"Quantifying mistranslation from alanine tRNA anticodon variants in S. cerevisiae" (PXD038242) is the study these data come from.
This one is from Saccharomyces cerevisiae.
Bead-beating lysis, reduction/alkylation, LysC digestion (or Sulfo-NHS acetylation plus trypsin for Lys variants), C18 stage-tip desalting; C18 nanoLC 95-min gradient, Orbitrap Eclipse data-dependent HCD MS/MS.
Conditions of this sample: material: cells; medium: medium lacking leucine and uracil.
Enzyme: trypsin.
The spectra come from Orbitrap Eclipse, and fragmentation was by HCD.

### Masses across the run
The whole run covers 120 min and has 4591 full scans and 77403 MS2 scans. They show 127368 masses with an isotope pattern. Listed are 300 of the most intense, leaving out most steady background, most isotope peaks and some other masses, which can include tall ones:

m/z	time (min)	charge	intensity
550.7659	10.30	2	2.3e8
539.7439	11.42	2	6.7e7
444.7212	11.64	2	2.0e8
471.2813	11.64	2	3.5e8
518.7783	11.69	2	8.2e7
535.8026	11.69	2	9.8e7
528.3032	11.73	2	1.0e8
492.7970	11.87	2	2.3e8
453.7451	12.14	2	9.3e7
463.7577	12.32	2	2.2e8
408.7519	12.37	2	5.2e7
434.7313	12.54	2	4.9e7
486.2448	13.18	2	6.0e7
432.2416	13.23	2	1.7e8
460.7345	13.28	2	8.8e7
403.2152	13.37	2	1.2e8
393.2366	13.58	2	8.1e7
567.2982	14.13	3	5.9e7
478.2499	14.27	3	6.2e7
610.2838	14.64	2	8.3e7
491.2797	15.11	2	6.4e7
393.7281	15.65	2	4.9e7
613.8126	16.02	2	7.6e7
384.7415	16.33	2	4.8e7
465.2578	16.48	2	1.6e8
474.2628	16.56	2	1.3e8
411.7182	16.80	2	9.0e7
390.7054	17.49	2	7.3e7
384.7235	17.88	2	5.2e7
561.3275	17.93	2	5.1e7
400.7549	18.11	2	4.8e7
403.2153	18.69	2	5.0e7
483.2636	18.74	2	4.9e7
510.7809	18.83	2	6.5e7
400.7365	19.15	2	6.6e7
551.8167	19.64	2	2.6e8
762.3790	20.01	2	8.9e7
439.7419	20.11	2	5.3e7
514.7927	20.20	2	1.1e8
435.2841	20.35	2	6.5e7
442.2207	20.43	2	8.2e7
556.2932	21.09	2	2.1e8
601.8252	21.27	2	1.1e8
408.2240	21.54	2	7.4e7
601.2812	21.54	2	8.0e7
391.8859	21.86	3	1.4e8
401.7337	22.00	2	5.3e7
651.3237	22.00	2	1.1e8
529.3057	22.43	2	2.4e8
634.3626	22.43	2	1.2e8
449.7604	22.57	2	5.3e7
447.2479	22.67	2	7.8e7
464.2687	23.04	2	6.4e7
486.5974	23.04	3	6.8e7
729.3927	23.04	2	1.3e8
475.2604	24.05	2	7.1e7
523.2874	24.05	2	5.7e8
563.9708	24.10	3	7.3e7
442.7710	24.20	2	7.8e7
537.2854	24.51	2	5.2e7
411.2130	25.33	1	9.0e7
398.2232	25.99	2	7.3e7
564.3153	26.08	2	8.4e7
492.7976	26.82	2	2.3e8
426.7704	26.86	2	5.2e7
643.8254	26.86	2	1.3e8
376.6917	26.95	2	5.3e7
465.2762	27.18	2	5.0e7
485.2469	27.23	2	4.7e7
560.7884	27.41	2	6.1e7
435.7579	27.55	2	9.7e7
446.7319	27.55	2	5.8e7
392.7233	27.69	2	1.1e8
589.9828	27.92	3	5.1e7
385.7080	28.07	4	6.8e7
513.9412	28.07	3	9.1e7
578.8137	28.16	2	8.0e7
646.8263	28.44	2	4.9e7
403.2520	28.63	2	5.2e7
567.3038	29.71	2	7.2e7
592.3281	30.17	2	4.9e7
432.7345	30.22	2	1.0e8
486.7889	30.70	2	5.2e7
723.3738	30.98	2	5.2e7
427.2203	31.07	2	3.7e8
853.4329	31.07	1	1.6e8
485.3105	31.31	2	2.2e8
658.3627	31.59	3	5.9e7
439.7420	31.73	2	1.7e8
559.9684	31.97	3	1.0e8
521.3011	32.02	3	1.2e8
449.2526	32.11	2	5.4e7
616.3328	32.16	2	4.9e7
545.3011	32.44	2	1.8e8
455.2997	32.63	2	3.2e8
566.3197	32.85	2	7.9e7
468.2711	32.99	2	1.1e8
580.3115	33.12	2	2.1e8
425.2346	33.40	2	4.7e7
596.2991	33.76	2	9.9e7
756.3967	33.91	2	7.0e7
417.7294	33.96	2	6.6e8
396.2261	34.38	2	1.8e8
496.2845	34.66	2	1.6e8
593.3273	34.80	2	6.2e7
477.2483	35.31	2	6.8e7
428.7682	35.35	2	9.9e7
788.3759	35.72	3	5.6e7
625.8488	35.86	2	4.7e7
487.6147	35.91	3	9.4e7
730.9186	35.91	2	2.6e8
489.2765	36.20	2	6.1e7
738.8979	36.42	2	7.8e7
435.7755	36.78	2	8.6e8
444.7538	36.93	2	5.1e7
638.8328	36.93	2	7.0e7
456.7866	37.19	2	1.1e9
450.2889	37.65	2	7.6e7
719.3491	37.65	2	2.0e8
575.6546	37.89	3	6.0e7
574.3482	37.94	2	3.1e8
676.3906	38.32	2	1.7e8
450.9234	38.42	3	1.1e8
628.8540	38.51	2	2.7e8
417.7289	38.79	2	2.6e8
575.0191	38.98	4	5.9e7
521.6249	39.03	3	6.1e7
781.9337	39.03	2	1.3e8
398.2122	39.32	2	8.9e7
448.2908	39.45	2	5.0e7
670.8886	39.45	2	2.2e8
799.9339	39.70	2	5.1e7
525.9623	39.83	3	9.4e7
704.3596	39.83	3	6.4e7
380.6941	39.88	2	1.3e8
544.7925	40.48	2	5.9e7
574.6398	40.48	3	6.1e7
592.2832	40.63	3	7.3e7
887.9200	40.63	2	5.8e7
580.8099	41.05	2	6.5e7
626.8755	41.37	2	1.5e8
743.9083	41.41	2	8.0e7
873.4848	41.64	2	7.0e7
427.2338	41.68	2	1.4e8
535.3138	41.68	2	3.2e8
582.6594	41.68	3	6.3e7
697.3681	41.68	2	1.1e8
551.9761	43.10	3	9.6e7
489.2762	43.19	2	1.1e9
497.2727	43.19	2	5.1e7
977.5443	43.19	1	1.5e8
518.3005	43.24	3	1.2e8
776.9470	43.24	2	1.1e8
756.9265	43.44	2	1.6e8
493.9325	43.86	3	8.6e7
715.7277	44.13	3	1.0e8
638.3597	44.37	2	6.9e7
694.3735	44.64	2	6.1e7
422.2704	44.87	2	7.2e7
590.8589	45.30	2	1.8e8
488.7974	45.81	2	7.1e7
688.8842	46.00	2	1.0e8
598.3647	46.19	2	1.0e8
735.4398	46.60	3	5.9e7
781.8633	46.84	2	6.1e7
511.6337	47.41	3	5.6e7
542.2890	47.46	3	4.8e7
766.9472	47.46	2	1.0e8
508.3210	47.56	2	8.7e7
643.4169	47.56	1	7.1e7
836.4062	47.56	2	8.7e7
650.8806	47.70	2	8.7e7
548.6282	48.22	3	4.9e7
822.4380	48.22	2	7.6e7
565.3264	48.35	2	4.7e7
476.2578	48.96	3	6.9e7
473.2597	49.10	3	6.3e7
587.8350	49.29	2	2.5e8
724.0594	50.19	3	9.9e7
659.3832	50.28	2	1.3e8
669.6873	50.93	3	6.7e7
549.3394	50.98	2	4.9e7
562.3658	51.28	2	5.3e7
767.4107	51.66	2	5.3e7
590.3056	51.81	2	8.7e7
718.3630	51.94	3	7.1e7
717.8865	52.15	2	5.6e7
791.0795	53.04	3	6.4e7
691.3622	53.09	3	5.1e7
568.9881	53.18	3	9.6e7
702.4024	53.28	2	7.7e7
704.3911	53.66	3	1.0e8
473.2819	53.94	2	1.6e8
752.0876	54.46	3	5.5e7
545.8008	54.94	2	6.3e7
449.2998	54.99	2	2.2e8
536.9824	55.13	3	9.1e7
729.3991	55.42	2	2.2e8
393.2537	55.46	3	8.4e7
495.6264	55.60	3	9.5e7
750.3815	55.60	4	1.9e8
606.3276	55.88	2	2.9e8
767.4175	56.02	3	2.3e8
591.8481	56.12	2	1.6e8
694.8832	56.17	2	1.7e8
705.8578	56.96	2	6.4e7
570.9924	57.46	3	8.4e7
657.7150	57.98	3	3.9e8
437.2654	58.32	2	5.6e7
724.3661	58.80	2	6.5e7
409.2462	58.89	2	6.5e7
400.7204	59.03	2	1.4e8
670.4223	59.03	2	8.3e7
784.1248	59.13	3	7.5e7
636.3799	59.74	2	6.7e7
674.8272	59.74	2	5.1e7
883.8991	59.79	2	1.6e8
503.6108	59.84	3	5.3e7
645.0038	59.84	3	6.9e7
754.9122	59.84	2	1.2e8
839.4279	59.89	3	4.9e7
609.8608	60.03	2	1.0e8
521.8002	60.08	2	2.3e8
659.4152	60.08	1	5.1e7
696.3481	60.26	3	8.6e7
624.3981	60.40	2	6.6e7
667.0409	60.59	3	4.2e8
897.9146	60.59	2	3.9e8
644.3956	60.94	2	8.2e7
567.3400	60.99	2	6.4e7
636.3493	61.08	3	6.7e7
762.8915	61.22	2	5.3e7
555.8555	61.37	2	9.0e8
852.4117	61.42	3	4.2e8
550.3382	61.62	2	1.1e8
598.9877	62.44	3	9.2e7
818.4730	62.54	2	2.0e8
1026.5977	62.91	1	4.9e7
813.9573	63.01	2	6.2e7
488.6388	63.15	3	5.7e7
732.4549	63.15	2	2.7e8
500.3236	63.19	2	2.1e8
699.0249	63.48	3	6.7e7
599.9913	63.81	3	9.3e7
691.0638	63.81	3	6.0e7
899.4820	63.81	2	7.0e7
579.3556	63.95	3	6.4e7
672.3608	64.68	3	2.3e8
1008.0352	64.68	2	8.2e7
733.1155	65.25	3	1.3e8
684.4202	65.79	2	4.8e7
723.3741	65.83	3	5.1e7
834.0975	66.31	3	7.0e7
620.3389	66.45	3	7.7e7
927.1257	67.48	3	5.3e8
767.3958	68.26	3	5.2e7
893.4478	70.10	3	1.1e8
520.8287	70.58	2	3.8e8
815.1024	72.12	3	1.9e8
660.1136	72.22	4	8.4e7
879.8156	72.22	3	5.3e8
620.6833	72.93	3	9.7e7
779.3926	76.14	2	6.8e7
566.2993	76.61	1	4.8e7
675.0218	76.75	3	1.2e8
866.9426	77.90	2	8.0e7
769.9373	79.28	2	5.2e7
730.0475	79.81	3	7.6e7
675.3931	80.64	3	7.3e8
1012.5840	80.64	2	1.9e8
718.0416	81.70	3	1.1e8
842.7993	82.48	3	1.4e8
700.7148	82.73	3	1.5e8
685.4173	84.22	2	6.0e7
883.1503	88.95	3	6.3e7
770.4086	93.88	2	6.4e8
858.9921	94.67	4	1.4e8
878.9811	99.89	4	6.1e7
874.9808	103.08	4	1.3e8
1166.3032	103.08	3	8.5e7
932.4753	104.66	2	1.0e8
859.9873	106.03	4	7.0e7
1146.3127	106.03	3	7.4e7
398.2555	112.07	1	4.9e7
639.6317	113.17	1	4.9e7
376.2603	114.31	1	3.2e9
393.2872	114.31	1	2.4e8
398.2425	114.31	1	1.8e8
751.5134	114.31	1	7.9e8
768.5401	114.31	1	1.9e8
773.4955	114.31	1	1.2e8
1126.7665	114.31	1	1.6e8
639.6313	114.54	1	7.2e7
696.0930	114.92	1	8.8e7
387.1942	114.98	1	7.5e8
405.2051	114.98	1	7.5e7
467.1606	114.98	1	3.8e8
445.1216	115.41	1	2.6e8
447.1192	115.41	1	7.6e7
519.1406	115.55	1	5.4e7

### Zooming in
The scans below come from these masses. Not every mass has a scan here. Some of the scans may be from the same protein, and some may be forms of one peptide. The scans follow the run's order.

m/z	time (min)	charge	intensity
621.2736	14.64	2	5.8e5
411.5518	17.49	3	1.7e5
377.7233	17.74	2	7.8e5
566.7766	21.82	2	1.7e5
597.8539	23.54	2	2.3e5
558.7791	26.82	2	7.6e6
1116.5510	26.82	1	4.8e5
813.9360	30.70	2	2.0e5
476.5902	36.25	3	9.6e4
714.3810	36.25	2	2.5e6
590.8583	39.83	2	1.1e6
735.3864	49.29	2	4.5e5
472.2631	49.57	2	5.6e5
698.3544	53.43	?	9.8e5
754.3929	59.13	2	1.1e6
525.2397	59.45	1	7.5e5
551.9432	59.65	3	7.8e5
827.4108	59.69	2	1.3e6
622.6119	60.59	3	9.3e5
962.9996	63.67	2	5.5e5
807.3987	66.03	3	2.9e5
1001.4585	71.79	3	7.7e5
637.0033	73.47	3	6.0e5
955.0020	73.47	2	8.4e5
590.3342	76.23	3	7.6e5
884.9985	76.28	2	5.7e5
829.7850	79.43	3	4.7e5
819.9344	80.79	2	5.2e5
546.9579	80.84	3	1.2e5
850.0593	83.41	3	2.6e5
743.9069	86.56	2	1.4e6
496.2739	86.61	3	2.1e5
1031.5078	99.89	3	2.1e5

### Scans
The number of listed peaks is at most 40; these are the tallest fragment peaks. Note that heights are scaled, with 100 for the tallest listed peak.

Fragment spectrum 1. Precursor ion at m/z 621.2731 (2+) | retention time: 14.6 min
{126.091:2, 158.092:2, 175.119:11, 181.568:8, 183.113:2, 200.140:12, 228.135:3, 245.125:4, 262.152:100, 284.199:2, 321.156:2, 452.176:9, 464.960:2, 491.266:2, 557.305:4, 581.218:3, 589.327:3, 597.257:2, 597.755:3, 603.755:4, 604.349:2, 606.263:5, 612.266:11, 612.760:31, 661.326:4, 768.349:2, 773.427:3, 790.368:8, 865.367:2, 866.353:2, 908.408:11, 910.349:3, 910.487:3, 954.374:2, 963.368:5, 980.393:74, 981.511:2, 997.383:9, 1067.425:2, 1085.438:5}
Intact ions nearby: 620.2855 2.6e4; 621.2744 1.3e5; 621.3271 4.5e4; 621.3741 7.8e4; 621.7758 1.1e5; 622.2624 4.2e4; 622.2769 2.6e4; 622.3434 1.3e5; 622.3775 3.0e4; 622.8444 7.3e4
Proposed sequence: no confident match

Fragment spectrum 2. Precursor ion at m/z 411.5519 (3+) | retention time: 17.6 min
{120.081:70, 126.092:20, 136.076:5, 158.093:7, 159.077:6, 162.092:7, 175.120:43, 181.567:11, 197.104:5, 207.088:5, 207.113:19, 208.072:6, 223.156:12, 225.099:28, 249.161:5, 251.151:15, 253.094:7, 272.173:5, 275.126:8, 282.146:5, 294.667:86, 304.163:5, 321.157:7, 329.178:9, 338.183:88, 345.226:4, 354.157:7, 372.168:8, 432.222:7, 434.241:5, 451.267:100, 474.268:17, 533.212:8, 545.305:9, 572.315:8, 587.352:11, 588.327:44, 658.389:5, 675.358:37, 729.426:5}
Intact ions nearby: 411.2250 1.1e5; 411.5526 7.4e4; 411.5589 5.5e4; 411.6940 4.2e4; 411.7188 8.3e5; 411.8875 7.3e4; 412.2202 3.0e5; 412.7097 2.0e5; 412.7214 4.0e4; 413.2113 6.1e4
Proposed sequence: HHEELLK[Acetyl]ER
Assignment confidence: very likely
From: Serine/threonine-protein kinase HRK1 (HRK1, Q08732)
Explained peaks: 126.09 [imm(K(ac)-17)], 158.09 [y1-17], 175.12 [y1], 275.13 [b2], 304.16 [y2], 474.27 [y3], 533.21 [b4], 587.35 [y4]

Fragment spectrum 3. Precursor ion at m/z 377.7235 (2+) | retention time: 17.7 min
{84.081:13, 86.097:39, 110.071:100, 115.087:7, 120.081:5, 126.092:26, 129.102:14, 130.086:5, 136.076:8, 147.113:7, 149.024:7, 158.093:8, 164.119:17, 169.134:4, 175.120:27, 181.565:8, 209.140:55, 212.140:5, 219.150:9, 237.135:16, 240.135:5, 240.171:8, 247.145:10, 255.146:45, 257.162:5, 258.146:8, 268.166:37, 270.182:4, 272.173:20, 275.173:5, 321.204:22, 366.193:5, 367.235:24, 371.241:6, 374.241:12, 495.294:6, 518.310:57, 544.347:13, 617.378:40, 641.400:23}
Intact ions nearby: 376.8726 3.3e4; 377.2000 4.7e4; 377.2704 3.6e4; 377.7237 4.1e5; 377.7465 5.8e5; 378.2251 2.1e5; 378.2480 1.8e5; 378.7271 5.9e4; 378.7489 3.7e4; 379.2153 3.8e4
Proposed sequence: unidentified

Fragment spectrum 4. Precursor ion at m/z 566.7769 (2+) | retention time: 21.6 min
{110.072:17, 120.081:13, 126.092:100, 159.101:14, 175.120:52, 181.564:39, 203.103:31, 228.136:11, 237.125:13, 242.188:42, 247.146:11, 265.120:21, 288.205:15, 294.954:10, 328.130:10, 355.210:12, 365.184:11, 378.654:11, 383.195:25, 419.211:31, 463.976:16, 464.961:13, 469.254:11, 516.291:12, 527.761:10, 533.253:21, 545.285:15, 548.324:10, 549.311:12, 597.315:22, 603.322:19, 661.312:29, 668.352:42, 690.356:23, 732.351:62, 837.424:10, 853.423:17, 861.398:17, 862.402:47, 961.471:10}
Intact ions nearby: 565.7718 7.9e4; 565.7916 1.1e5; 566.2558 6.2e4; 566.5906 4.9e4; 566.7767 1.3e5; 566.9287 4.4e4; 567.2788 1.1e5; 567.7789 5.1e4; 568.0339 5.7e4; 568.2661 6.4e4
Proposed sequence: [Acetyl]-STK[Acetyl]AQNPM[Oxidation]R
Assignment confidence: near certain
From: Large ribosomal subunit protein uL5B (RPL11B, Q3E757)
Explained peaks: 126.09 [imm(K(ac)-17)], 175.12 [y1], 203.10 [a2], 355.21 [y3-64], 383.20 [b3-18], 419.21 [y3], 469.25 [y4-64], 533.25 [y4], 597.32 [y5-64], 661.31 [y5], 668.35 [y6-64], 732.35 [y6]

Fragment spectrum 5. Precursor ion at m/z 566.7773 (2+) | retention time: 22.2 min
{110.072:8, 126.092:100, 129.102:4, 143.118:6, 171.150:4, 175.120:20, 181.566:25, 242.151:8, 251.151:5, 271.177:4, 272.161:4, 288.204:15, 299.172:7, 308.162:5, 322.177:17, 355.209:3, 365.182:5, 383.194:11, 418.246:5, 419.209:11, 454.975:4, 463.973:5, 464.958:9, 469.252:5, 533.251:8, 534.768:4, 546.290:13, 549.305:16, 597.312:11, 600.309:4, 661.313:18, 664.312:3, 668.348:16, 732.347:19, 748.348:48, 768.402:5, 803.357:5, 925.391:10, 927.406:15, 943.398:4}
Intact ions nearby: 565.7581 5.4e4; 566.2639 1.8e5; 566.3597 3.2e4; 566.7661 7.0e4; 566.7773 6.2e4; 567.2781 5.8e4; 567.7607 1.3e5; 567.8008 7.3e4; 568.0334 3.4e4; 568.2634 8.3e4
Same precursor as scan 4. Recurring here: that scan's y1, y3, y4, y5 and y6.
Proposed sequence: [Acetyl]-STK[Acetyl]AQNPM[Oxidation]R
Assignment confidence: near certain
From: Large ribosomal subunit protein uL5B (RPL11B, Q3E757)
Explained peaks: 126.09 [imm(K(ac)-17)], 143.12 [imm(K(ac))], 175.12 [y1], 355.21 [y3-64], 383.19 [b3-18], 419.21 [y3], 469.25 [y4-64], 533.25 [y4], 597.31 [y5-64], 600.31 [b5], 661.31 [y5], 668.35 [y6-64], 732.35 [y6]

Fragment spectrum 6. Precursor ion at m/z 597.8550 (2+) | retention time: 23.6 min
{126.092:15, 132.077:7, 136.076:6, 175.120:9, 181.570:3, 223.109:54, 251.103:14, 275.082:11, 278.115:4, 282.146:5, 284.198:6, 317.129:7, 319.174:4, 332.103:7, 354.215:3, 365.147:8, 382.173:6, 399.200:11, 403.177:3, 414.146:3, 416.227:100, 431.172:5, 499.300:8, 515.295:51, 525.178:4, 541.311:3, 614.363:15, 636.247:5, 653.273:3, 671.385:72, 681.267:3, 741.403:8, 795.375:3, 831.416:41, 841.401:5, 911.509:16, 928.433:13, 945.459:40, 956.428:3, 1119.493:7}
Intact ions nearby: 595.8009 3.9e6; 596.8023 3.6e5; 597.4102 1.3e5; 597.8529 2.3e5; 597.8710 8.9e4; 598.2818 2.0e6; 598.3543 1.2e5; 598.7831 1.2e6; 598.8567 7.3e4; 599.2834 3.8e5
Proposed sequence: IK[Acetyl]K[Acetyl]NQPNIR
Assignment confidence: toss-up
From: Ribosome biogenesis protein SLX9 (SLX9, P53251), if the peptide is right
Explained peaks: 126.09 [imm(K(ac)-17)], 175.12 [y1], 284.20 [b2], 499.30 [y4], 541.31 [y8^2], 741.40 [y6], 911.51 [y7]

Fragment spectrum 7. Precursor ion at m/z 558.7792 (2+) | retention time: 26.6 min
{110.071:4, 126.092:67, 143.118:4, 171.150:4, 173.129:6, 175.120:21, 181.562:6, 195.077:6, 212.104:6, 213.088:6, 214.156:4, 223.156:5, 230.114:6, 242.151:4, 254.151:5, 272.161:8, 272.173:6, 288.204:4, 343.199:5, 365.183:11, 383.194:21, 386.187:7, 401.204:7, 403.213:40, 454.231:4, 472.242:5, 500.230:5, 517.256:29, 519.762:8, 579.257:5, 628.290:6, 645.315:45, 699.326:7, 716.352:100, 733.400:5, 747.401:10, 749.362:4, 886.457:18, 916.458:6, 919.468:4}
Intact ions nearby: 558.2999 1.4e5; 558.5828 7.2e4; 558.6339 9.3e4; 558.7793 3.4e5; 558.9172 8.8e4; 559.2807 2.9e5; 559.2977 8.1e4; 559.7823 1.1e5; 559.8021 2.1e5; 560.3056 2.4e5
Compared with scan 4, this peptide measures about 16.00 Da lighter. Shared peaks include scan 4's y1. Shifted by that mass: scan 4's y3 to 403.21, y4 to 517.26, y5 to 645.32, y6 to 716.35.
Proposed sequence: [Acetyl]-STK[Acetyl]AQNPMR
Assignment confidence: near certain
From: Large ribosomal subunit protein uL5B (RPL11B, Q3E757)
Explained peaks: 126.09 [imm(K(ac)-17)], 143.12 [imm(K(ac))], 175.12 [y1], 212.10 [internal NP], 213.09 [b2-18], 214.16 [internal K[Acetyl]A-28], 242.15 [internal K[Acetyl]A], 254.15 [internal TK[Acetyl]-18], 272.16 [internal TK[Acetyl]], 343.20 [internal TK[Acetyl]A], 383.19 [b3-18], 386.19 [y3-17], 401.20 [b3], 403.21 [y3], 454.23 [b4-18], 472.24 [b4], 500.23 [y4-17], 517.26 [y4], 628.29 [y5-17], 645.32 [y5], 699.33 [y6-17], 716.35 [y6], 886.46 [y7]

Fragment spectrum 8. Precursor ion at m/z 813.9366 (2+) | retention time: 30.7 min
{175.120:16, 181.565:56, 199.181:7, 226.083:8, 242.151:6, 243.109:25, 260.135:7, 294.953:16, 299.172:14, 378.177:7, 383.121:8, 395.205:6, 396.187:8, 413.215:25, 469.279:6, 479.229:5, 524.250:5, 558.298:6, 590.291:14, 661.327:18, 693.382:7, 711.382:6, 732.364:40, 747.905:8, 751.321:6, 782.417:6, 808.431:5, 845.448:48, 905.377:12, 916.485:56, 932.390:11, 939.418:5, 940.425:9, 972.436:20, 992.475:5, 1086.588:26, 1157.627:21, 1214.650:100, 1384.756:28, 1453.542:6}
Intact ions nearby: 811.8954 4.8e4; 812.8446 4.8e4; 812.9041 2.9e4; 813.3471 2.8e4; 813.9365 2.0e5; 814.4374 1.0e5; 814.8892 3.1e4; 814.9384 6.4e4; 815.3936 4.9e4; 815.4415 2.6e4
Proposed sequence: NQK[Acetyl]GAK[Acetyl]ALAANETAR
Assignment confidence: very likely
From: Ribosome biogenesis protein SLX9 (SLX9, P53251)
Explained peaks: 175.12 [y1], 226.08 [b2-17], 242.15 [internal AK[Acetyl]], 243.11 [b2], 299.17 [internal QK[Acetyl]], 395.21 [b3-18], 396.19 [b3-17], 413.22 [b3], 469.28 [internal K[Acetyl]GAK[Acetyl]], 524.25 [b5-17], 590.29 [y5], 661.33 [y6], 711.38 [b6], 732.36 [y7], 747.91 [y14-18^2], 782.42 [b7], 845.45 [y8], 916.49 [y9], 1086.59 [y10], 1157.63 [y11], 1214.65 [y12], 1384.76 [y13]

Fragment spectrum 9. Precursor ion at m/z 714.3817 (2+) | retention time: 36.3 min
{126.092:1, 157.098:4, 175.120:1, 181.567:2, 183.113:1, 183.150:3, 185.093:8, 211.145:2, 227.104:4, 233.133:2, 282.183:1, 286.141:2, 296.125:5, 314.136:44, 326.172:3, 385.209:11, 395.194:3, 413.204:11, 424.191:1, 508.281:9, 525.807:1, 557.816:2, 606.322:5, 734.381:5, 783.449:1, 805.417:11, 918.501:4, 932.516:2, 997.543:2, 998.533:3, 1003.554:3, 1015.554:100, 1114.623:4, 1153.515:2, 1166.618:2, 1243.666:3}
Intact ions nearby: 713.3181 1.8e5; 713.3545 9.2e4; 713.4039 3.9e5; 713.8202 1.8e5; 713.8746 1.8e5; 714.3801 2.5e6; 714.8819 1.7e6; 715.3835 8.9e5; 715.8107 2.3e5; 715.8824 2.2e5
Proposed sequence: SPEVPIAQGTSVSR
Assignment confidence: near certain
From: Probable mannosyltransferase KTR3 (KTR3, P38130)
Explained peaks: 157.10 [a2], 175.12 [y1], 183.15 [internal PI-28], 185.09 [b2], 211.15 [internal PI], 227.10 [internal PE], 282.18 [internal PIA], 286.14 [a3], 296.13 [b3-18], 314.14 [b3], 326.17 [internal PEV], 385.21 [a4], 395.19 [b4-18], 413.20 [b4], 508.28 [y10^2], 557.82 [y11^2], 606.32 [y6], 734.38 [y7], 805.42 [y8], 918.50 [y9], 997.54 [y10-18], 998.53 [y10-17], 1015.55 [y10], 1114.62 [y11], 1166.62 [b12], 1243.67 [y12]

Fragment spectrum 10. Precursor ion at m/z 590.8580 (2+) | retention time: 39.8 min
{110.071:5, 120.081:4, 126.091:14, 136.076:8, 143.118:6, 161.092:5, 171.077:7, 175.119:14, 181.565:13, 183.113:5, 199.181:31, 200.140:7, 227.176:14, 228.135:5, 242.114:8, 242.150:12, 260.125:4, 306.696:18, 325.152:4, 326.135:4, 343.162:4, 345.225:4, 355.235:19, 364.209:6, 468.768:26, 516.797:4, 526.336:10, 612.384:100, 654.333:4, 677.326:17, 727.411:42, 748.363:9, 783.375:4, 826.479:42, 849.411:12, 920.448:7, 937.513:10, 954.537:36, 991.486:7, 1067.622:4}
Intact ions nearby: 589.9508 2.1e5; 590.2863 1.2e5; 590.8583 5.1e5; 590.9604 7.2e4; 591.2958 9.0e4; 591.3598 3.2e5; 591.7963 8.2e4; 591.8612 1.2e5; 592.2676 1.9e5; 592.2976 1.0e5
Proposed sequence: ILQVDPK[Acetyl]K[Acetyl]R
Assignment confidence: very likely
From: Serine/threonine-protein kinase HRK1 (HRK1, Q08732)
Explained peaks: 126.09 [imm(K(ac)-17)], 143.12 [imm(K(ac))], 175.12 [y1], 199.18 [a2], 200.14 [internal QV-28], 227.18 [b2], 228.14 [internal QV], 242.15 [internal LQ], 306.70 [y4^2], 343.16 [internal QVD], 345.23 [y2], 355.24 [b3], 364.21 [y5^2], 468.77 [y7-18^2], 612.38 [y4], 727.41 [y5], 826.48 [y6], 937.51 [y7-17], 954.54 [y7], 1067.62 [y8]

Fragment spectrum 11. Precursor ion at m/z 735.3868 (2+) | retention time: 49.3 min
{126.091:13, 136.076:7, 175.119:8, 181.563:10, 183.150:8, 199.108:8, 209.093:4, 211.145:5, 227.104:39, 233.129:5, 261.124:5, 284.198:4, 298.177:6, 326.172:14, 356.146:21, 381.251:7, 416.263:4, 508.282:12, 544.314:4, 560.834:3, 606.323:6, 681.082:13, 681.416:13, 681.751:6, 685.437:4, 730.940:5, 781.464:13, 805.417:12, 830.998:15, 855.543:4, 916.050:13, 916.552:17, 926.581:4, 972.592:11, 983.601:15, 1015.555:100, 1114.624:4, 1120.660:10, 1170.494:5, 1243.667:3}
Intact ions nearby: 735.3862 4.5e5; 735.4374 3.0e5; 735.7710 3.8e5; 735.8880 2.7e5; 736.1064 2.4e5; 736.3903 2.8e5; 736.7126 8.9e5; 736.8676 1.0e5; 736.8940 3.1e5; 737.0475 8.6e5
Proposed sequence: [Acetyl]-SPEVPIAQGTSVSR
Assignment confidence: toss-up
From: Probable mannosyltransferase KTR3 (KTR3, P38130), if the peptide is right
Explained peaks: 175.12 [y1], 183.15 [internal PI-28], 199.11 [a2], 209.09 [b2-18], 211.15 [internal PI], 227.10 [b2], 326.17 [internal PEV], 356.15 [b3], 381.25 [internal VPIA], 508.28 [y10^2], 606.32 [y6], 805.42 [y8], 1015.56 [y10], 1114.62 [y11], 1243.67 [y12]

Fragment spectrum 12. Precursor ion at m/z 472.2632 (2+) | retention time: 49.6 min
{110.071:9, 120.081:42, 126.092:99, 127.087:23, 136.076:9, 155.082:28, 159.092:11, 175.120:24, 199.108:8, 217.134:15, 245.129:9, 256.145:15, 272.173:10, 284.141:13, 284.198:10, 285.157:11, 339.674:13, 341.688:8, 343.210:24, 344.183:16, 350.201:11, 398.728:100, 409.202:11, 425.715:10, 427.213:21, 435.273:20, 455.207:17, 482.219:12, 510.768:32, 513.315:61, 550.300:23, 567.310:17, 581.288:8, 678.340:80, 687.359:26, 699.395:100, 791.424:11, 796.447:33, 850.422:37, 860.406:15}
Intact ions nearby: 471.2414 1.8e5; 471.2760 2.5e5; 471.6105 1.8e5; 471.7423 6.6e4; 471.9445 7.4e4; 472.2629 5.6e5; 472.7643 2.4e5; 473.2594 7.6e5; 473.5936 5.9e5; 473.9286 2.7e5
Proposed sequence: FPWK[Acetyl]APR
Assignment confidence: near certain
From: Serine/threonine-protein kinase HRK1 (HRK1, Q08732)
Explained peaks: 120.08 [imm(F)], 126.09 [imm(K(ac)-17)], 159.09 [imm(W)], 175.12 [y1], 217.13 [a2], 245.13 [b2], 256.15 [internal PW-28], 272.17 [y2], 284.14 [internal PW], 341.69 [y5-17^2], 343.21 [y3], 350.20 [y5^2], 398.73 [y6^2], 513.32 [y4], 699.40 [y5], 796.45 [y6]

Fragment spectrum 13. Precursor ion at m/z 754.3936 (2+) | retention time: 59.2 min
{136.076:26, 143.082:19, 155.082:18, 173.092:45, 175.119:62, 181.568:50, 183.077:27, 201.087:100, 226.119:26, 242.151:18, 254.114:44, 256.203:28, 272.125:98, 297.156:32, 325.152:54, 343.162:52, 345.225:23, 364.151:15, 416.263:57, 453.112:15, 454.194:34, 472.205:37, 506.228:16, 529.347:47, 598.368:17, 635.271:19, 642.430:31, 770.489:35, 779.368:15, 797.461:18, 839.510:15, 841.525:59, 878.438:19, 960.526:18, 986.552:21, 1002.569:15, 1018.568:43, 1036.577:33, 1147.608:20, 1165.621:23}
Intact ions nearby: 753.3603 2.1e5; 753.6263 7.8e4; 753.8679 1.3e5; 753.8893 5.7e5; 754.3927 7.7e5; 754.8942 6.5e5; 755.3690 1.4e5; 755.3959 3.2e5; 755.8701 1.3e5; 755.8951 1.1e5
Proposed sequence: no confident match

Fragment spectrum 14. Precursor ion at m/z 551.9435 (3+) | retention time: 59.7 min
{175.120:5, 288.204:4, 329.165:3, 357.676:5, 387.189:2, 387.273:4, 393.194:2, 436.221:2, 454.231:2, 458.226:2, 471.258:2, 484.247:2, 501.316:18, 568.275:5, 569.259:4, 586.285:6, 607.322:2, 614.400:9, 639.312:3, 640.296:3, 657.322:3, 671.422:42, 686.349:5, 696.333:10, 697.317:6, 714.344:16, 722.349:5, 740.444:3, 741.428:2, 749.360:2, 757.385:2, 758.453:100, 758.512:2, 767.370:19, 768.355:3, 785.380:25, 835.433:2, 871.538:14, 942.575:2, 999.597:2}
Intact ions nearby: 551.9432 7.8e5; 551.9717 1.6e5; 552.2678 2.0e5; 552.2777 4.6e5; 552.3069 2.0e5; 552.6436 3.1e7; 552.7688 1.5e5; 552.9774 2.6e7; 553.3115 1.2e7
Proposed sequence: VC[Carbamidomethyl]QNK[Acetyl]FIDFK[Acetyl]DR
Assignment confidence: long shot
Alternatives: [Acetyl]-VC[Carbamidomethyl]QNKFIDFK[Acetyl]DR, long shot
The doubt is over which residue is modified.
From: Nuclear polyadenylated RNA-binding protein 4 (HRP1, Q99383), if the peptide is right
Explained peaks, assuming the first: 175.12 [y1], 458.23 [b7-17^2], 607.32 [y4], 722.35 [y5], 835.43 [y6]

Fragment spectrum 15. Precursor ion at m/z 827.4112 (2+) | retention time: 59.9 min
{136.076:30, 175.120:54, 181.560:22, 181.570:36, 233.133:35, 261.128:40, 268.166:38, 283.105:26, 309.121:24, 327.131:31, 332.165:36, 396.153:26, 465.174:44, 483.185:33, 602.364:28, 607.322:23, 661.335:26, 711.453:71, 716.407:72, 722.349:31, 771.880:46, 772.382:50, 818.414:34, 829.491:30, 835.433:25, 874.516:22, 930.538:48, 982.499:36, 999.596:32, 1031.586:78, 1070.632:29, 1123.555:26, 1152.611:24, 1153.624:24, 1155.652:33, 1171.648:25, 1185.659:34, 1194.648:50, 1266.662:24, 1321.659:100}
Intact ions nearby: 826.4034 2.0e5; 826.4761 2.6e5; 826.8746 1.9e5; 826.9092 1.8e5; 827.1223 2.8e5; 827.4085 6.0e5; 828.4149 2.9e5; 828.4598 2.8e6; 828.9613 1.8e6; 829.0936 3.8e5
Proposed sequence: VC[Carbamidomethyl]QNK[Acetyl]FIDFK[Acetyl]DR
Assignment confidence: very likely
From: Nuclear polyadenylated RNA-binding protein 4 (HRP1, Q99383)
Explained peaks: 175.12 [y1], 607.32 [y4], 722.35 [y5], 835.43 [y6], 982.50 [y7], 1152.61 [y8], 1153.62 [y8 M+1], 1266.66 [y9]

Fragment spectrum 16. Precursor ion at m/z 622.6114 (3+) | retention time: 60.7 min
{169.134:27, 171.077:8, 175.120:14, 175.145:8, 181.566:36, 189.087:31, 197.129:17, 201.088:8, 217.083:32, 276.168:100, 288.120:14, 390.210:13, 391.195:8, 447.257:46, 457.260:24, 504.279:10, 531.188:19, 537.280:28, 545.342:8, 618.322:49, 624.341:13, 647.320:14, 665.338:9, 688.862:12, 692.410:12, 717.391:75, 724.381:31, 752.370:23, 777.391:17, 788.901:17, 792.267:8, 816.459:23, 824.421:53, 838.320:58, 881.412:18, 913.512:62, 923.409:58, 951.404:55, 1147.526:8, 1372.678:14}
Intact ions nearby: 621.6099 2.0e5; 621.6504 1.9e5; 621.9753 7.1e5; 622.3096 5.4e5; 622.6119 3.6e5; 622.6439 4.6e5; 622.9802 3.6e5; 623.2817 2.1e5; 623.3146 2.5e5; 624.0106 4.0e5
Proposed sequence: no confident match

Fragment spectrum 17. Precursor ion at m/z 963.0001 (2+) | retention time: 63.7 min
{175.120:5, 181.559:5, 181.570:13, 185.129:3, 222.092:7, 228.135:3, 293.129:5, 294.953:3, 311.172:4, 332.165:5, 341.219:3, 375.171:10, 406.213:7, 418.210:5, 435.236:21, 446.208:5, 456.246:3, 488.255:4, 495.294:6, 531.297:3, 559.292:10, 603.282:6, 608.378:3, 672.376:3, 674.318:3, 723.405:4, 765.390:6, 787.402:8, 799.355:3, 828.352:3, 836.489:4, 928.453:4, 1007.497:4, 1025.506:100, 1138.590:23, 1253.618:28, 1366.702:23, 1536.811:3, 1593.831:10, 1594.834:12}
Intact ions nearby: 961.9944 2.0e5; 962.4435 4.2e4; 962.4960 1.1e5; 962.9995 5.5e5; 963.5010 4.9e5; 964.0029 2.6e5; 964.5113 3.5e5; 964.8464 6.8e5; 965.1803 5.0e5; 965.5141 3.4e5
Proposed sequence: LAM[Oxidation]GK[Acetyl]LDIPYGSSVPYR
Assignment confidence: near certain
From: Probable mannosyltransferase KTR3 (KTR3, P38130)
Explained peaks: 175.12 [y1], 185.13 [b2], 228.14 [internal GK[Acetyl]], 332.17 [b3], 341.22 [internal GK[Acetyl]L], 375.17 [internal M[Oxidation]GK[Acetyl]], 418.21 [y3-17], 435.24 [y3], 446.21 [internal AM[Oxidation]GK[Acetyl]], 456.25 [internal GK[Acetyl]LD], 488.26 [internal M[Oxidation]GK[Acetyl]L], 495.29 [b5-64], 531.30 [a5], 559.29 [b5], 608.38 [b6-64], 672.38 [b6], 723.41 [b7-64], 765.39 [y7], 787.40 [b7], 836.49 [b8-64], 928.45 [y8], 1007.50 [y9-18], 1025.51 [y9], 1138.59 [y10], 1253.62 [y11], 1366.70 [y12], 1536.81 [y13], 1593.83 [y14], 1594.83 [y14 M+1]

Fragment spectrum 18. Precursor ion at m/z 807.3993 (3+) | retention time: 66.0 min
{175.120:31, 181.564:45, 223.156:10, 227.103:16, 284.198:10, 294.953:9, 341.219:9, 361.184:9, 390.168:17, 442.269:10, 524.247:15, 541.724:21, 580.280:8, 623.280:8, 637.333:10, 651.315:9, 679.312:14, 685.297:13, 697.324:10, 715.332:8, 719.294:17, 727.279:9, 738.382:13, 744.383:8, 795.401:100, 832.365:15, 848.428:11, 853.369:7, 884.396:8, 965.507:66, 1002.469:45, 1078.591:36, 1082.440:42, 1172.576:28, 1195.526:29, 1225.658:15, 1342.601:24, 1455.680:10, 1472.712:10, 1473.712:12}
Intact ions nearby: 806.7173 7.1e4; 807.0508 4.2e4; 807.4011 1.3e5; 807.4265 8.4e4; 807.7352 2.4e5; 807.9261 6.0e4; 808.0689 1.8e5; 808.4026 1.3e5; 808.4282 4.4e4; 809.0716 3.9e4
Proposed sequence: IDEHQTENDLFIK[Acetyl]GTLYGER
Assignment confidence: near certain
From: Vacuolar protein sorting-associated protein 33 (VPS33, P20795)
Explained peaks: 175.12 [y1], 284.20 [internal IK[Acetyl]], 341.22 [internal IK[Acetyl]G], 361.18 [y3], 442.27 [internal IK[Acetyl]GT], 524.25 [y4], 541.72 [b9^2], 623.28 [b5], 637.33 [y5], 738.38 [y6], 795.40 [y7], 853.37 [b7], 965.51 [y8], 1078.59 [y9], 1082.44 [b9], 1195.53 [b10], 1225.66 [y10], 1342.60 [b11], 1455.68 [b12]

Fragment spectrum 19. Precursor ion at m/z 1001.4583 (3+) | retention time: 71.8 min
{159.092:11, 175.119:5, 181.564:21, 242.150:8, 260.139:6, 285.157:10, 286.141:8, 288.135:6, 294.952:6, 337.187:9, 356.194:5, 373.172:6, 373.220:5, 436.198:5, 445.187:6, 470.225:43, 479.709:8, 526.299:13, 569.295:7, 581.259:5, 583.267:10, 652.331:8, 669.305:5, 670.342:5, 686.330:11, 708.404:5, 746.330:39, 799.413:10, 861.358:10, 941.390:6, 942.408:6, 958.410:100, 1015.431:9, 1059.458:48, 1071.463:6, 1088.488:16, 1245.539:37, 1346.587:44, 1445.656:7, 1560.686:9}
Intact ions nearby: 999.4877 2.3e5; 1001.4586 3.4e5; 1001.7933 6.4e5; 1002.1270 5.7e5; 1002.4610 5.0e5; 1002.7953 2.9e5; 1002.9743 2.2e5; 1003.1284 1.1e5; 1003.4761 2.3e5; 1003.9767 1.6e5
Proposed sequence: LQNK[Acetyl]C[Carbamidomethyl]IC[Carbamidomethyl]EPSK[Acetyl]DVTWTPDYFC[Carbamidomethyl]TR
Assignment confidence: very likely
From: Probable mannosyltransferase KTR3 (KTR3, P38130)
Explained peaks: 159.09 [imm(W)], 175.12 [y1], 242.15 [b2], 260.14 [internal TW-28], 285.16 [internal NK[Acetyl]], 286.14 [internal K[Acetyl]D], 288.14 [internal TW], 356.19 [b3], 373.17 [internal SK[Acetyl]D], 436.20 [y3], 445.19 [internal NK[Acetyl]C[Carbamidomethyl]], 470.23 [internal PSK[Acetyl]D], 479.71 [y7^2], 526.30 [b4], 569.30 [internal PSK[Acetyl]DV], 583.27 [y4], 669.31 [b5-17], 670.34 [internal PSK[Acetyl]DVT], 686.33 [b5], 746.33 [y5], 799.41 [b6], 861.36 [y6], 941.39 [y7-17], 958.41 [y7], 1059.46 [y8], 1071.46 [b8-17], 1088.49 [b8], 1245.54 [y9], 1346.59 [y10], 1445.66 [y11], 1560.69 [y12]

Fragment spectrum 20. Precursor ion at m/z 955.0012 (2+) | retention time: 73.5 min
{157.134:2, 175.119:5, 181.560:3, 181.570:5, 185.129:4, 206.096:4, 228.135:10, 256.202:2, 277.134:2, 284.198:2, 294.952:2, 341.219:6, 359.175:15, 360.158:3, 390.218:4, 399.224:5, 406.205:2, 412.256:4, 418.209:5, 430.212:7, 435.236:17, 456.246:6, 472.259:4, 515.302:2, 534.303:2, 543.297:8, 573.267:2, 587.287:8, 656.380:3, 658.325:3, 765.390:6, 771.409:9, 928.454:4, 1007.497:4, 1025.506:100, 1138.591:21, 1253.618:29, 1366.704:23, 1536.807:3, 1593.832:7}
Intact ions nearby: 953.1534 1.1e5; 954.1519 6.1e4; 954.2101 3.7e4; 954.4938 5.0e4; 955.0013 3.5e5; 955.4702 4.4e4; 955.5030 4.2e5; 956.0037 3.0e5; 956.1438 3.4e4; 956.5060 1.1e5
Compared with scan 17, this peptide measures about 16.00 Da lighter. The peaks in common include scan 17's y7, y8, y9, y10, y11, y12, y13 and y14. Moved by the same mass: that scan's b5 to 543.30, b6 to 656.38, b7 to 771.41.
Proposed sequence: LAMGK[Acetyl]LDIPYGSSVPYR
Assignment confidence: near certain
From: Probable mannosyltransferase KTR3 (KTR3, P38130)
Explained peaks: 157.13 [a2], 175.12 [y1], 185.13 [b2], 228.14 [internal GK[Acetyl]], 256.20 [internal K[Acetyl]L-28], 284.20 [internal K[Acetyl]L], 341.22 [internal GK[Acetyl]L], 359.18 [internal MGK[Acetyl]], 399.22 [internal K[Acetyl]LD], 418.21 [y3-17], 430.21 [internal AMGK[Acetyl]], 435.24 [y3], 456.25 [internal GK[Acetyl]LD], 472.26 [internal MGK[Acetyl]L], 515.30 [a5], 534.30 [y4], 543.30 [b5], 656.38 [b6], 765.39 [y7], 771.41 [b7], 928.45 [y8], 1007.50 [y9-18], 1025.51 [y9], 1138.59 [y10], 1253.62 [y11], 1366.70 [y12], 1536.81 [y13], 1593.83 [y14]

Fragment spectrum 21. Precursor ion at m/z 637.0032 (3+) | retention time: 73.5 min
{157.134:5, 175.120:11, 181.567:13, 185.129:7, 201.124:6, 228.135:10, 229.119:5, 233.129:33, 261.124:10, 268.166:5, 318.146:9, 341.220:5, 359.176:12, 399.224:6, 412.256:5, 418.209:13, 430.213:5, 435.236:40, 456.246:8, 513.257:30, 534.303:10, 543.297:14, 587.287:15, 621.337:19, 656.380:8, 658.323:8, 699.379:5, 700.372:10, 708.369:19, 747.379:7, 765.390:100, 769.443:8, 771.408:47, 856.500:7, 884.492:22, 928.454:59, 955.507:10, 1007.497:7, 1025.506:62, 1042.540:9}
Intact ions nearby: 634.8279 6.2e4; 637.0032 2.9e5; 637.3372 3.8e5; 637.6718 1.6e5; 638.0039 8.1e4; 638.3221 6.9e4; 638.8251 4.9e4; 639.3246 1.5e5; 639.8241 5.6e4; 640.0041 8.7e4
Same neutral mass as scan 20, at another charge and at about the same time. Shared peaks include scan 20's b6, b7, y1, y3, y4, y7, y8 and y9.
Proposed sequence: LAMGK[Acetyl]LDIPYGSSVPYR
Assignment confidence: near certain
From: Probable mannosyltransferase KTR3 (KTR3, P38130)
Explained peaks: 157.13 [a2], 175.12 [y1], 185.13 [b2], 201.12 [internal LD-28], 228.14 [internal GK[Acetyl]], 229.12 [internal LD], 233.13 [internal PY-28], 261.12 [internal PY], 318.15 [internal PYG], 341.22 [internal GK[Acetyl]L], 359.18 [internal MGK[Acetyl]], 399.22 [internal K[Acetyl]LD], 418.21 [y3-17], 430.21 [internal AMGK[Acetyl]], 435.24 [y3], 456.25 [internal GK[Acetyl]LD], 513.26 [y9^2], 534.30 [y4], 543.30 [b5], 621.34 [y5], 656.38 [b6], 708.37 [y6], 747.38 [y7-18], 765.39 [y7], 771.41 [b7], 856.50 [a8], 884.49 [b8], 928.45 [y8], 1007.50 [y9-18], 1025.51 [y9]

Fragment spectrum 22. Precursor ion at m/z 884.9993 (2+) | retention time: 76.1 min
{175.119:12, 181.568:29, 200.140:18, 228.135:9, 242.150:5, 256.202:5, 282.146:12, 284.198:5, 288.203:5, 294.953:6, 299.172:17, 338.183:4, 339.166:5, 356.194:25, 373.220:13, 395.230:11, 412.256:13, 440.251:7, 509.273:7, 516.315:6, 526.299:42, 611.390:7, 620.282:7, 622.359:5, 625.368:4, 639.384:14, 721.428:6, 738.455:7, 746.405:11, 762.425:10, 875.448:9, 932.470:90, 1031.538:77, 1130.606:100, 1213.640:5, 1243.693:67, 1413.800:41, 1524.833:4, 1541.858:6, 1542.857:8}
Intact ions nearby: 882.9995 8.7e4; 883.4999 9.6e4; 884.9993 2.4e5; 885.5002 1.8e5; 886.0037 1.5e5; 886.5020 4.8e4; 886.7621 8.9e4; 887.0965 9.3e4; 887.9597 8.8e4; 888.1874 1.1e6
Proposed sequence: NLQK[Acetyl]IVVGETEEVLR
Assignment confidence: near certain
From: Maintenance of telomere capping protein 1 (MTC1, P47018)
Explained peaks: 175.12 [y1], 200.14 [a2], 228.14 [b2], 242.15 [internal LQ], 256.20 [internal K[Acetyl]I-28], 284.20 [internal K[Acetyl]I], 288.20 [y2], 299.17 [internal QK[Acetyl]], 338.18 [b3-18], 339.17 [b3-17], 356.19 [b3], 412.26 [internal LQK[Acetyl]], 509.27 [b4-17], 516.32 [y4], 526.30 [b4], 611.39 [a5], 639.38 [b5], 721.43 [b6-17], 738.46 [b6], 746.41 [y6], 762.43 [y13-18^2], 875.45 [y7], 932.47 [y8], 1031.54 [y9], 1130.61 [y10], 1243.69 [y11], 1413.80 [y12], 1524.83 [y13-17], 1541.86 [y13], 1542.86 [y13 M+1]

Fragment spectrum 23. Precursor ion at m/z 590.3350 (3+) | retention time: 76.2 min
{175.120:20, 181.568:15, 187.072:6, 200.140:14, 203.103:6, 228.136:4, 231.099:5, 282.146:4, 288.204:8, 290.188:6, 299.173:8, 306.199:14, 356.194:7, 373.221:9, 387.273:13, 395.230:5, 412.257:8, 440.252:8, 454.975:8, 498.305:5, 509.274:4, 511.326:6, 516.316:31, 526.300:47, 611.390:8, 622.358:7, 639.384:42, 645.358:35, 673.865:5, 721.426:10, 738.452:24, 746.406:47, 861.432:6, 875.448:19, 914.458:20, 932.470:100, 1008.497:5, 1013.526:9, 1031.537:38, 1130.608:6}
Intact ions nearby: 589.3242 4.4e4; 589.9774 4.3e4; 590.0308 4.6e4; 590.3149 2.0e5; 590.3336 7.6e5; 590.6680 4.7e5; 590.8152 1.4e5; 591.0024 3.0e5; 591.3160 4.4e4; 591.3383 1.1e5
The same neutral mass as scan 22, at another charge and at about the same time. The peaks in common include scan 22's y1, y2, y4, y6, y7, y8, y9 and y10.
Proposed sequence: NLQK[Acetyl]IVVGETEEVLR
Assignment confidence: near certain
From: Maintenance of telomere capping protein 1 (MTC1, P47018)
Explained peaks: 175.12 [y1], 187.07 [internal GE], 200.14 [a2], 203.10 [internal ET-28], 228.14 [b2], 231.10 [internal ET], 288.20 [y2], 299.17 [internal QK[Acetyl]], 356.19 [b3], 387.27 [y3], 412.26 [internal LQK[Acetyl]], 498.31 [y4-18], 509.27 [b4-17], 511.33 [internal QK[Acetyl]IV], 516.32 [y4], 526.30 [b4], 611.39 [a5], 639.38 [b5], 645.36 [y5], 721.43 [b6-17], 738.45 [b6], 746.41 [y6], 875.45 [y7], 914.46 [y8-18], 932.47 [y8], 1013.53 [y9-18], 1031.54 [y9], 1130.61 [y10]

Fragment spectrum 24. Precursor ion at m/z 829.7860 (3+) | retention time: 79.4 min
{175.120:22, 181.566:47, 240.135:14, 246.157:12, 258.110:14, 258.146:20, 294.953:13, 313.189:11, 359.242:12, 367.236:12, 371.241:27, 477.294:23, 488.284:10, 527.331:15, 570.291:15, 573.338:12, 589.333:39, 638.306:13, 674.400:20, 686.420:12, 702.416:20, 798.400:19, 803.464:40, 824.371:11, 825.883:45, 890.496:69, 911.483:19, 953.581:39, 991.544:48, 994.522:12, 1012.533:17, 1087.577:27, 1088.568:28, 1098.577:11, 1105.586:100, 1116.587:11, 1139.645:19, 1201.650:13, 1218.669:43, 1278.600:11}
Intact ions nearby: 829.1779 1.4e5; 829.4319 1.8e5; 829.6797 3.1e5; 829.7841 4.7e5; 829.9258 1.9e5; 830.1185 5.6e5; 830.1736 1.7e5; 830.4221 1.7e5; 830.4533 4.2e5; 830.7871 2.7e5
Proposed sequence: LAQEQLDLTSK[Acetyl]INTSTITEIAR
Assignment confidence: near certain
From: Maintenance of telomere capping protein 1 (MTC1, P47018)
Explained peaks: 175.12 [y1], 240.14 [internal SK[Acetyl]-18], 246.16 [y2], 258.11 [internal QE], 258.15 [internal SK[Acetyl]], 313.19 [b3], 359.24 [y3], 488.28 [y4], 570.29 [b5], 589.33 [y5], 702.42 [y6], 798.40 [b7], 803.46 [y7], 890.50 [y8], 911.48 [b8], 991.54 [y9], 994.52 [b9-18], 1012.53 [b9], 1087.58 [y10-18], 1088.57 [y10-17], 1105.59 [y10], 1201.65 [y11-17], 1218.67 [y11]

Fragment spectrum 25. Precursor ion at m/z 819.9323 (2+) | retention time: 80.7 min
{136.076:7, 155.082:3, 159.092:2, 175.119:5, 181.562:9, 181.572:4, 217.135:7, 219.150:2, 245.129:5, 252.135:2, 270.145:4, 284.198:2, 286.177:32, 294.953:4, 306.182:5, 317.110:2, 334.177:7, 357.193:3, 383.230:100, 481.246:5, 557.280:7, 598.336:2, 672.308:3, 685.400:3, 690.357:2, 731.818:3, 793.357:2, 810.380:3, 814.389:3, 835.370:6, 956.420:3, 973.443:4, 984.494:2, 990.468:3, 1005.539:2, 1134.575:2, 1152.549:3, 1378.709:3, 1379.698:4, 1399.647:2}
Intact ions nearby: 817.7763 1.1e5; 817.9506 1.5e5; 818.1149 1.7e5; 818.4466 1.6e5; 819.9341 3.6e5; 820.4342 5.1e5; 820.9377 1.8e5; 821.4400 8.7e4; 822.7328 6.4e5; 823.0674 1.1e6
Proposed sequence: K[Acetyl]YFSAGNYK[Acetyl]LPPGI
Assignment confidence: toss-up
From: Probable mannosyltransferase KTR3 (KTR3, P38130), if the peptide is right
Explained peaks: 136.08 [imm(Y)], 155.08 [internal PG], 252.14 [internal PPG], 284.20 [internal K[Acetyl]L], 286.18 [y3], 306.18 [a2], 334.18 [b2], 383.23 [y4], 481.25 [b3], 793.36 [b7-17], 810.38 [b7], 956.42 [b8-17], 973.44 [b8]

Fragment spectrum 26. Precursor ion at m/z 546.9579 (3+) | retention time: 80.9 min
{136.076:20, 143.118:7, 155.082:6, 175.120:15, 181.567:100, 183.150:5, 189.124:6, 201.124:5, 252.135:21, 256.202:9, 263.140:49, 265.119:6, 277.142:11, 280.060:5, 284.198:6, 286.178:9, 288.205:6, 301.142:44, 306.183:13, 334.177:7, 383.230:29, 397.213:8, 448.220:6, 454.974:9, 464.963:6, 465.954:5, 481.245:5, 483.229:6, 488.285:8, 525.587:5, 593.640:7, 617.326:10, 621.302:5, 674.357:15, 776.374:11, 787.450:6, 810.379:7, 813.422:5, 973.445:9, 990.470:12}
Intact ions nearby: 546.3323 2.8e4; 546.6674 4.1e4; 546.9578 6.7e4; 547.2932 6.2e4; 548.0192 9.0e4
Proposed sequence: K[Acetyl]YFSAGNYK[Acetyl]LPPGI
Assignment confidence: very likely
From: Probable mannosyltransferase KTR3 (KTR3, P38130)
Explained peaks: 136.08 [imm(Y)], 143.12 [a1], 189.12 [y2], 252.14 [internal PPG], 286.18 [y3], 306.18 [a2], 334.18 [b2], 383.23 [y4], 448.22 [internal NYK[Acetyl]], 481.25 [b3], 621.30 [b5-18], 810.38 [b7], 973.45 [b8]

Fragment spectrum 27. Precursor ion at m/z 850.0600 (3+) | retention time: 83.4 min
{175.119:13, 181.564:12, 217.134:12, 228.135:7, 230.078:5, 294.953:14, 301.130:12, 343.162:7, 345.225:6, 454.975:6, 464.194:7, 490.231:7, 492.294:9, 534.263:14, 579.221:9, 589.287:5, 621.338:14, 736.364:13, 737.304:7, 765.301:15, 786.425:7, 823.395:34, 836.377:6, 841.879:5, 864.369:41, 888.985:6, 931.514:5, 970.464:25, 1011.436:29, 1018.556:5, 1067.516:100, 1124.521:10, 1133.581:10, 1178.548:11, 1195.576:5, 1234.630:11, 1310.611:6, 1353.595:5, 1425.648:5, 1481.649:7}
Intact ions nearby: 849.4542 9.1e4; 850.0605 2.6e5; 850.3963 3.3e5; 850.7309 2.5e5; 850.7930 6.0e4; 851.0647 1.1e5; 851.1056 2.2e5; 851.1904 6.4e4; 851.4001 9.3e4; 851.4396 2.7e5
Proposed sequence: YHYDWVFLNDQPFSDEFK[Acetyl]R
Assignment confidence: near certain
From: Probable mannosyltransferase KTR3 (KTR3, P38130)
Explained peaks: 175.12 [y1], 228.14 [internal LN], 230.08 [internal ND], 301.13 [b2], 343.16 [internal LND], 345.23 [y2], 464.19 [b3], 490.23 [internal FLND], 492.29 [y3], 534.26 [y8^2], 579.22 [b4], 589.29 [y9-18^2], 621.34 [y4], 736.36 [y5], 737.30 [a5], 765.30 [b5], 823.40 [y6], 836.38 [a6], 864.37 [b6], 970.46 [y7], 1011.44 [b7], 1067.52 [y8], 1124.52 [b8], 1178.55 [y9-17], 1195.58 [y9], 1310.61 [y10], 1353.60 [b10], 1481.65 [b11]

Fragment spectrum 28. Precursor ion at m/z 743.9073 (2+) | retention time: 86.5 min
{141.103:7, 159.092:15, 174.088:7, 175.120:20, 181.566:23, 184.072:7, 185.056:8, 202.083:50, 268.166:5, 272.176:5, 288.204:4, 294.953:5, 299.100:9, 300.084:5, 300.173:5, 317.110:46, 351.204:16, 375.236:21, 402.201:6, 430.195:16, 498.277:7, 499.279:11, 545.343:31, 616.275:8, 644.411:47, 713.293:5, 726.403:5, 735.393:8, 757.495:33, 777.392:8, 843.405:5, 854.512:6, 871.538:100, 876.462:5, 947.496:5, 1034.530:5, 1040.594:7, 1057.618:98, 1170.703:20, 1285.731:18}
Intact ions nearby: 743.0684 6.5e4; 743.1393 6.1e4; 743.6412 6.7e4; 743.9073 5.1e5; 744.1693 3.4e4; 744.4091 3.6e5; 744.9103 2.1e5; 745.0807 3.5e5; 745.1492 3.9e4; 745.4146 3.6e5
Proposed sequence: NSDLWNLVK[Acetyl]SIR
Assignment confidence: near certain
From: Probable mannosyltransferase KTR3 (KTR3, P38130)
Explained peaks: 159.09 [imm(W)], 174.09 [a2], 175.12 [y1], 184.07 [b2-18], 185.06 [b2-17], 202.08 [b2], 272.18 [internal LW-28], 288.20 [y2], 299.10 [b3-18], 300.08 [b3-17], 300.17 [internal LW], 317.11 [b3], 375.24 [y3], 402.20 [a4], 430.20 [b4], 545.34 [y4], 616.28 [b5], 644.41 [y5], 713.29 [b6-17], 735.39 [prec-17^2], 757.50 [y6], 843.41 [b7], 854.51 [y7-17], 871.54 [y7], 1040.59 [y8-17], 1057.62 [y8], 1170.70 [y9], 1285.73 [y10]

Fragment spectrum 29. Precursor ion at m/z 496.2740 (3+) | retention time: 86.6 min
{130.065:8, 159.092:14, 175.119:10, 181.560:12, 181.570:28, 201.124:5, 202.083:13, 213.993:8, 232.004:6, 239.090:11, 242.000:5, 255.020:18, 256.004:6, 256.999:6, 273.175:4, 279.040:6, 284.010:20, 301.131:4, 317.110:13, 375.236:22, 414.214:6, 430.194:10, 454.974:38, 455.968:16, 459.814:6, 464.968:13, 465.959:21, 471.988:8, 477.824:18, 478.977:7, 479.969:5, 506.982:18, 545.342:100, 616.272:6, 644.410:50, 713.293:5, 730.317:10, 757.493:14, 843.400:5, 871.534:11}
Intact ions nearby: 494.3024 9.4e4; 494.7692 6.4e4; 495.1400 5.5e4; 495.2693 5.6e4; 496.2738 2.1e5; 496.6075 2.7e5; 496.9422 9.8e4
Same neutral mass as scan 28, at another charge and at about the same time. Recurring here: scan 28's b5, b7, y1, y3, y4, y5, y6 and y7.
Proposed sequence: NSDLWNLVK[Acetyl]SIR
Assignment confidence: near certain
From: Probable mannosyltransferase KTR3 (KTR3, P38130)
Explained peaks: 159.09 [imm(W)], 175.12 [y1], 201.12 [internal SI], 202.08 [b2], 273.18 [y4^2], 301.13 [internal WN], 317.11 [b3], 375.24 [y3], 414.21 [internal LWN], 430.19 [b4], 545.34 [y4], 616.27 [b5], 644.41 [y5], 713.29 [b6-17], 730.32 [b6], 757.49 [y6], 843.40 [b7], 871.53 [y7]

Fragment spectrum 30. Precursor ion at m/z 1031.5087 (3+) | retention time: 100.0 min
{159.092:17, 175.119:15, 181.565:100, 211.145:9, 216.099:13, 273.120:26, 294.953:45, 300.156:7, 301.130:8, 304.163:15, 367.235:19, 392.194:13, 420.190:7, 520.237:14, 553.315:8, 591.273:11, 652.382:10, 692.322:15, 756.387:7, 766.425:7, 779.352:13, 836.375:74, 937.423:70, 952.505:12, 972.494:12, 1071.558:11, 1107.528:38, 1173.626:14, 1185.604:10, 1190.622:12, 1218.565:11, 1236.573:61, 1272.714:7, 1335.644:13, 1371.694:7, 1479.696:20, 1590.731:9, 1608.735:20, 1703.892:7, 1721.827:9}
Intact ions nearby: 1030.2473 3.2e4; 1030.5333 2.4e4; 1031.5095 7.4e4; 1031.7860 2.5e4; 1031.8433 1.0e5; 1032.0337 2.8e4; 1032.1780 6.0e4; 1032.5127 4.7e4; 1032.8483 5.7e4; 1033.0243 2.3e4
Proposed sequence: SQGFPVK[Acetyl]WVNWLEGSVEK[Acetyl]TGSTASEER
Assignment confidence: very likely
From: Maintenance of telomere capping protein 1 (MTC1, P47018)
Explained peaks: 159.09 [imm(W)], 175.12 [y1], 216.10 [b2], 273.12 [b3], 300.16 [internal EK[Acetyl]], 301.13 [internal NW], 304.16 [y2], 367.24 [internal PVK[Acetyl]], 392.19 [a4], 420.19 [b4], 520.24 [y4], 553.32 [internal PVK[Acetyl]W], 591.27 [y5], 652.38 [internal PVK[Acetyl]WV], 692.32 [y6], 766.43 [internal PVK[Acetyl]WVN], 779.35 [y7], 836.38 [y8], 937.42 [y9], 972.49 [b8], 1071.56 [b9], 1107.53 [y10], 1185.60 [b10], 1218.57 [y11-18], 1236.57 [y11], 1335.64 [y12], 1371.69 [b11], 1479.70 [y14], 1590.73 [y15-18], 1608.74 [y15], 1721.83 [y16]

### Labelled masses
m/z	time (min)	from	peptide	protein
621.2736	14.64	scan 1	no label	-
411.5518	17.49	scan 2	HHEELLK[Acetyl]ER	HRK1
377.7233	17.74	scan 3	no label	-
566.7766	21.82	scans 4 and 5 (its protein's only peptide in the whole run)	[Acetyl]-STK[Acetyl]AQNPM[Oxidation]R	RPL11B (rests on one peptide)
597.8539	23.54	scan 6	IK[Acetyl]K[Acetyl]NQPNIR (only a guess)	SLX9, if the peptide is right
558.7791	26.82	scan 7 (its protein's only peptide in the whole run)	[Acetyl]-STK[Acetyl]AQNPMR	RPL11B (rests on one peptide)
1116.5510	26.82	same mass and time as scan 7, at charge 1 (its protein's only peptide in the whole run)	[Acetyl]-STK[Acetyl]AQNPMR	RPL11B (rests on one peptide)
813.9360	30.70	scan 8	NQK[Acetyl]GAK[Acetyl]ALAANETAR	SLX9
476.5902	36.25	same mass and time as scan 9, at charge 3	SPEVPIAQGTSVSR	KTR3
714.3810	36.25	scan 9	SPEVPIAQGTSVSR	KTR3
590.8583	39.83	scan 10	ILQVDPK[Acetyl]K[Acetyl]R	HRK1
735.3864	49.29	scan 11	[Acetyl]-SPEVPIAQGTSVSR (only a guess)	KTR3, if the peptide is right
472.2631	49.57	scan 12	FPWK[Acetyl]APR	HRK1
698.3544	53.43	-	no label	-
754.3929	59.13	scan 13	no label	-
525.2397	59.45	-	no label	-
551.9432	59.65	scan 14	VC[Carbamidomethyl]QNK[Acetyl]FIDFK[Acetyl]DR (only a guess)	HRP1, if the peptide is right
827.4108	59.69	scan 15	VC[Carbamidomethyl]QNK[Acetyl]FIDFK[Acetyl]DR	HRP1
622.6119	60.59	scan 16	no label	-
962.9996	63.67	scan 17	LAM[Oxidation]GK[Acetyl]LDIPYGSSVPYR	KTR3
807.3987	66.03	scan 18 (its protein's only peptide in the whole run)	IDEHQTENDLFIK[Acetyl]GTLYGER	VPS33 (rests on one peptide)
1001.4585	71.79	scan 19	LQNK[Acetyl]C[Carbamidomethyl]IC[Carbamidomethyl]EPSK[Acetyl]DVTWTPDYFC[Carbamidomethyl]TR	KTR3
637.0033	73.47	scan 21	LAMGK[Acetyl]LDIPYGSSVPYR	KTR3
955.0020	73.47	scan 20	LAMGK[Acetyl]LDIPYGSSVPYR	KTR3
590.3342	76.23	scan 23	NLQK[Acetyl]IVVGETEEVLR	MTC1
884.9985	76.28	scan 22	NLQK[Acetyl]IVVGETEEVLR	MTC1
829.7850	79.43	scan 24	LAQEQLDLTSK[Acetyl]INTSTITEIAR	MTC1
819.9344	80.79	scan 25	K[Acetyl]YFSAGNYK[Acetyl]LPPGI (only a guess)	KTR3, if the peptide is right
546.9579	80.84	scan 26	K[Acetyl]YFSAGNYK[Acetyl]LPPGI	KTR3
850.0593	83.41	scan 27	YHYDWVFLNDQPFSDEFK[Acetyl]R	KTR3
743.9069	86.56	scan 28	NSDLWNLVK[Acetyl]SIR	KTR3
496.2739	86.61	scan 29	NSDLWNLVK[Acetyl]SIR	KTR3
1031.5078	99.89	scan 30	SQGFPVK[Acetyl]WVNWLEGSVEK[Acetyl]TGSTASEER	MTC1

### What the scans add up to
- Scans 2, 10 and 12: 3 peptides of Serine/threonine-protein kinase HRK1 (HRK1, Q08732). These scans cover residues 419-425, 450-458 and 702-710 of its 759 residues.
- Scans 9, 17, 19, 20, 21, 26, 27, 28 and 29: 6 peptides of Probable mannosyltransferase KTR3 (KTR3, P38130). These scans cover residues 46-59, 96-107, 117-135, 171-187 and 368-404 of its 404 residues. Scans 11 and 25 may belong here too.
- Scans 22, 23, 24 and 30: 3 peptides of Maintenance of telomere capping protein 1 (MTC1, P47018). These scans cover residues 181-217 and 398-424 of its 478 residues.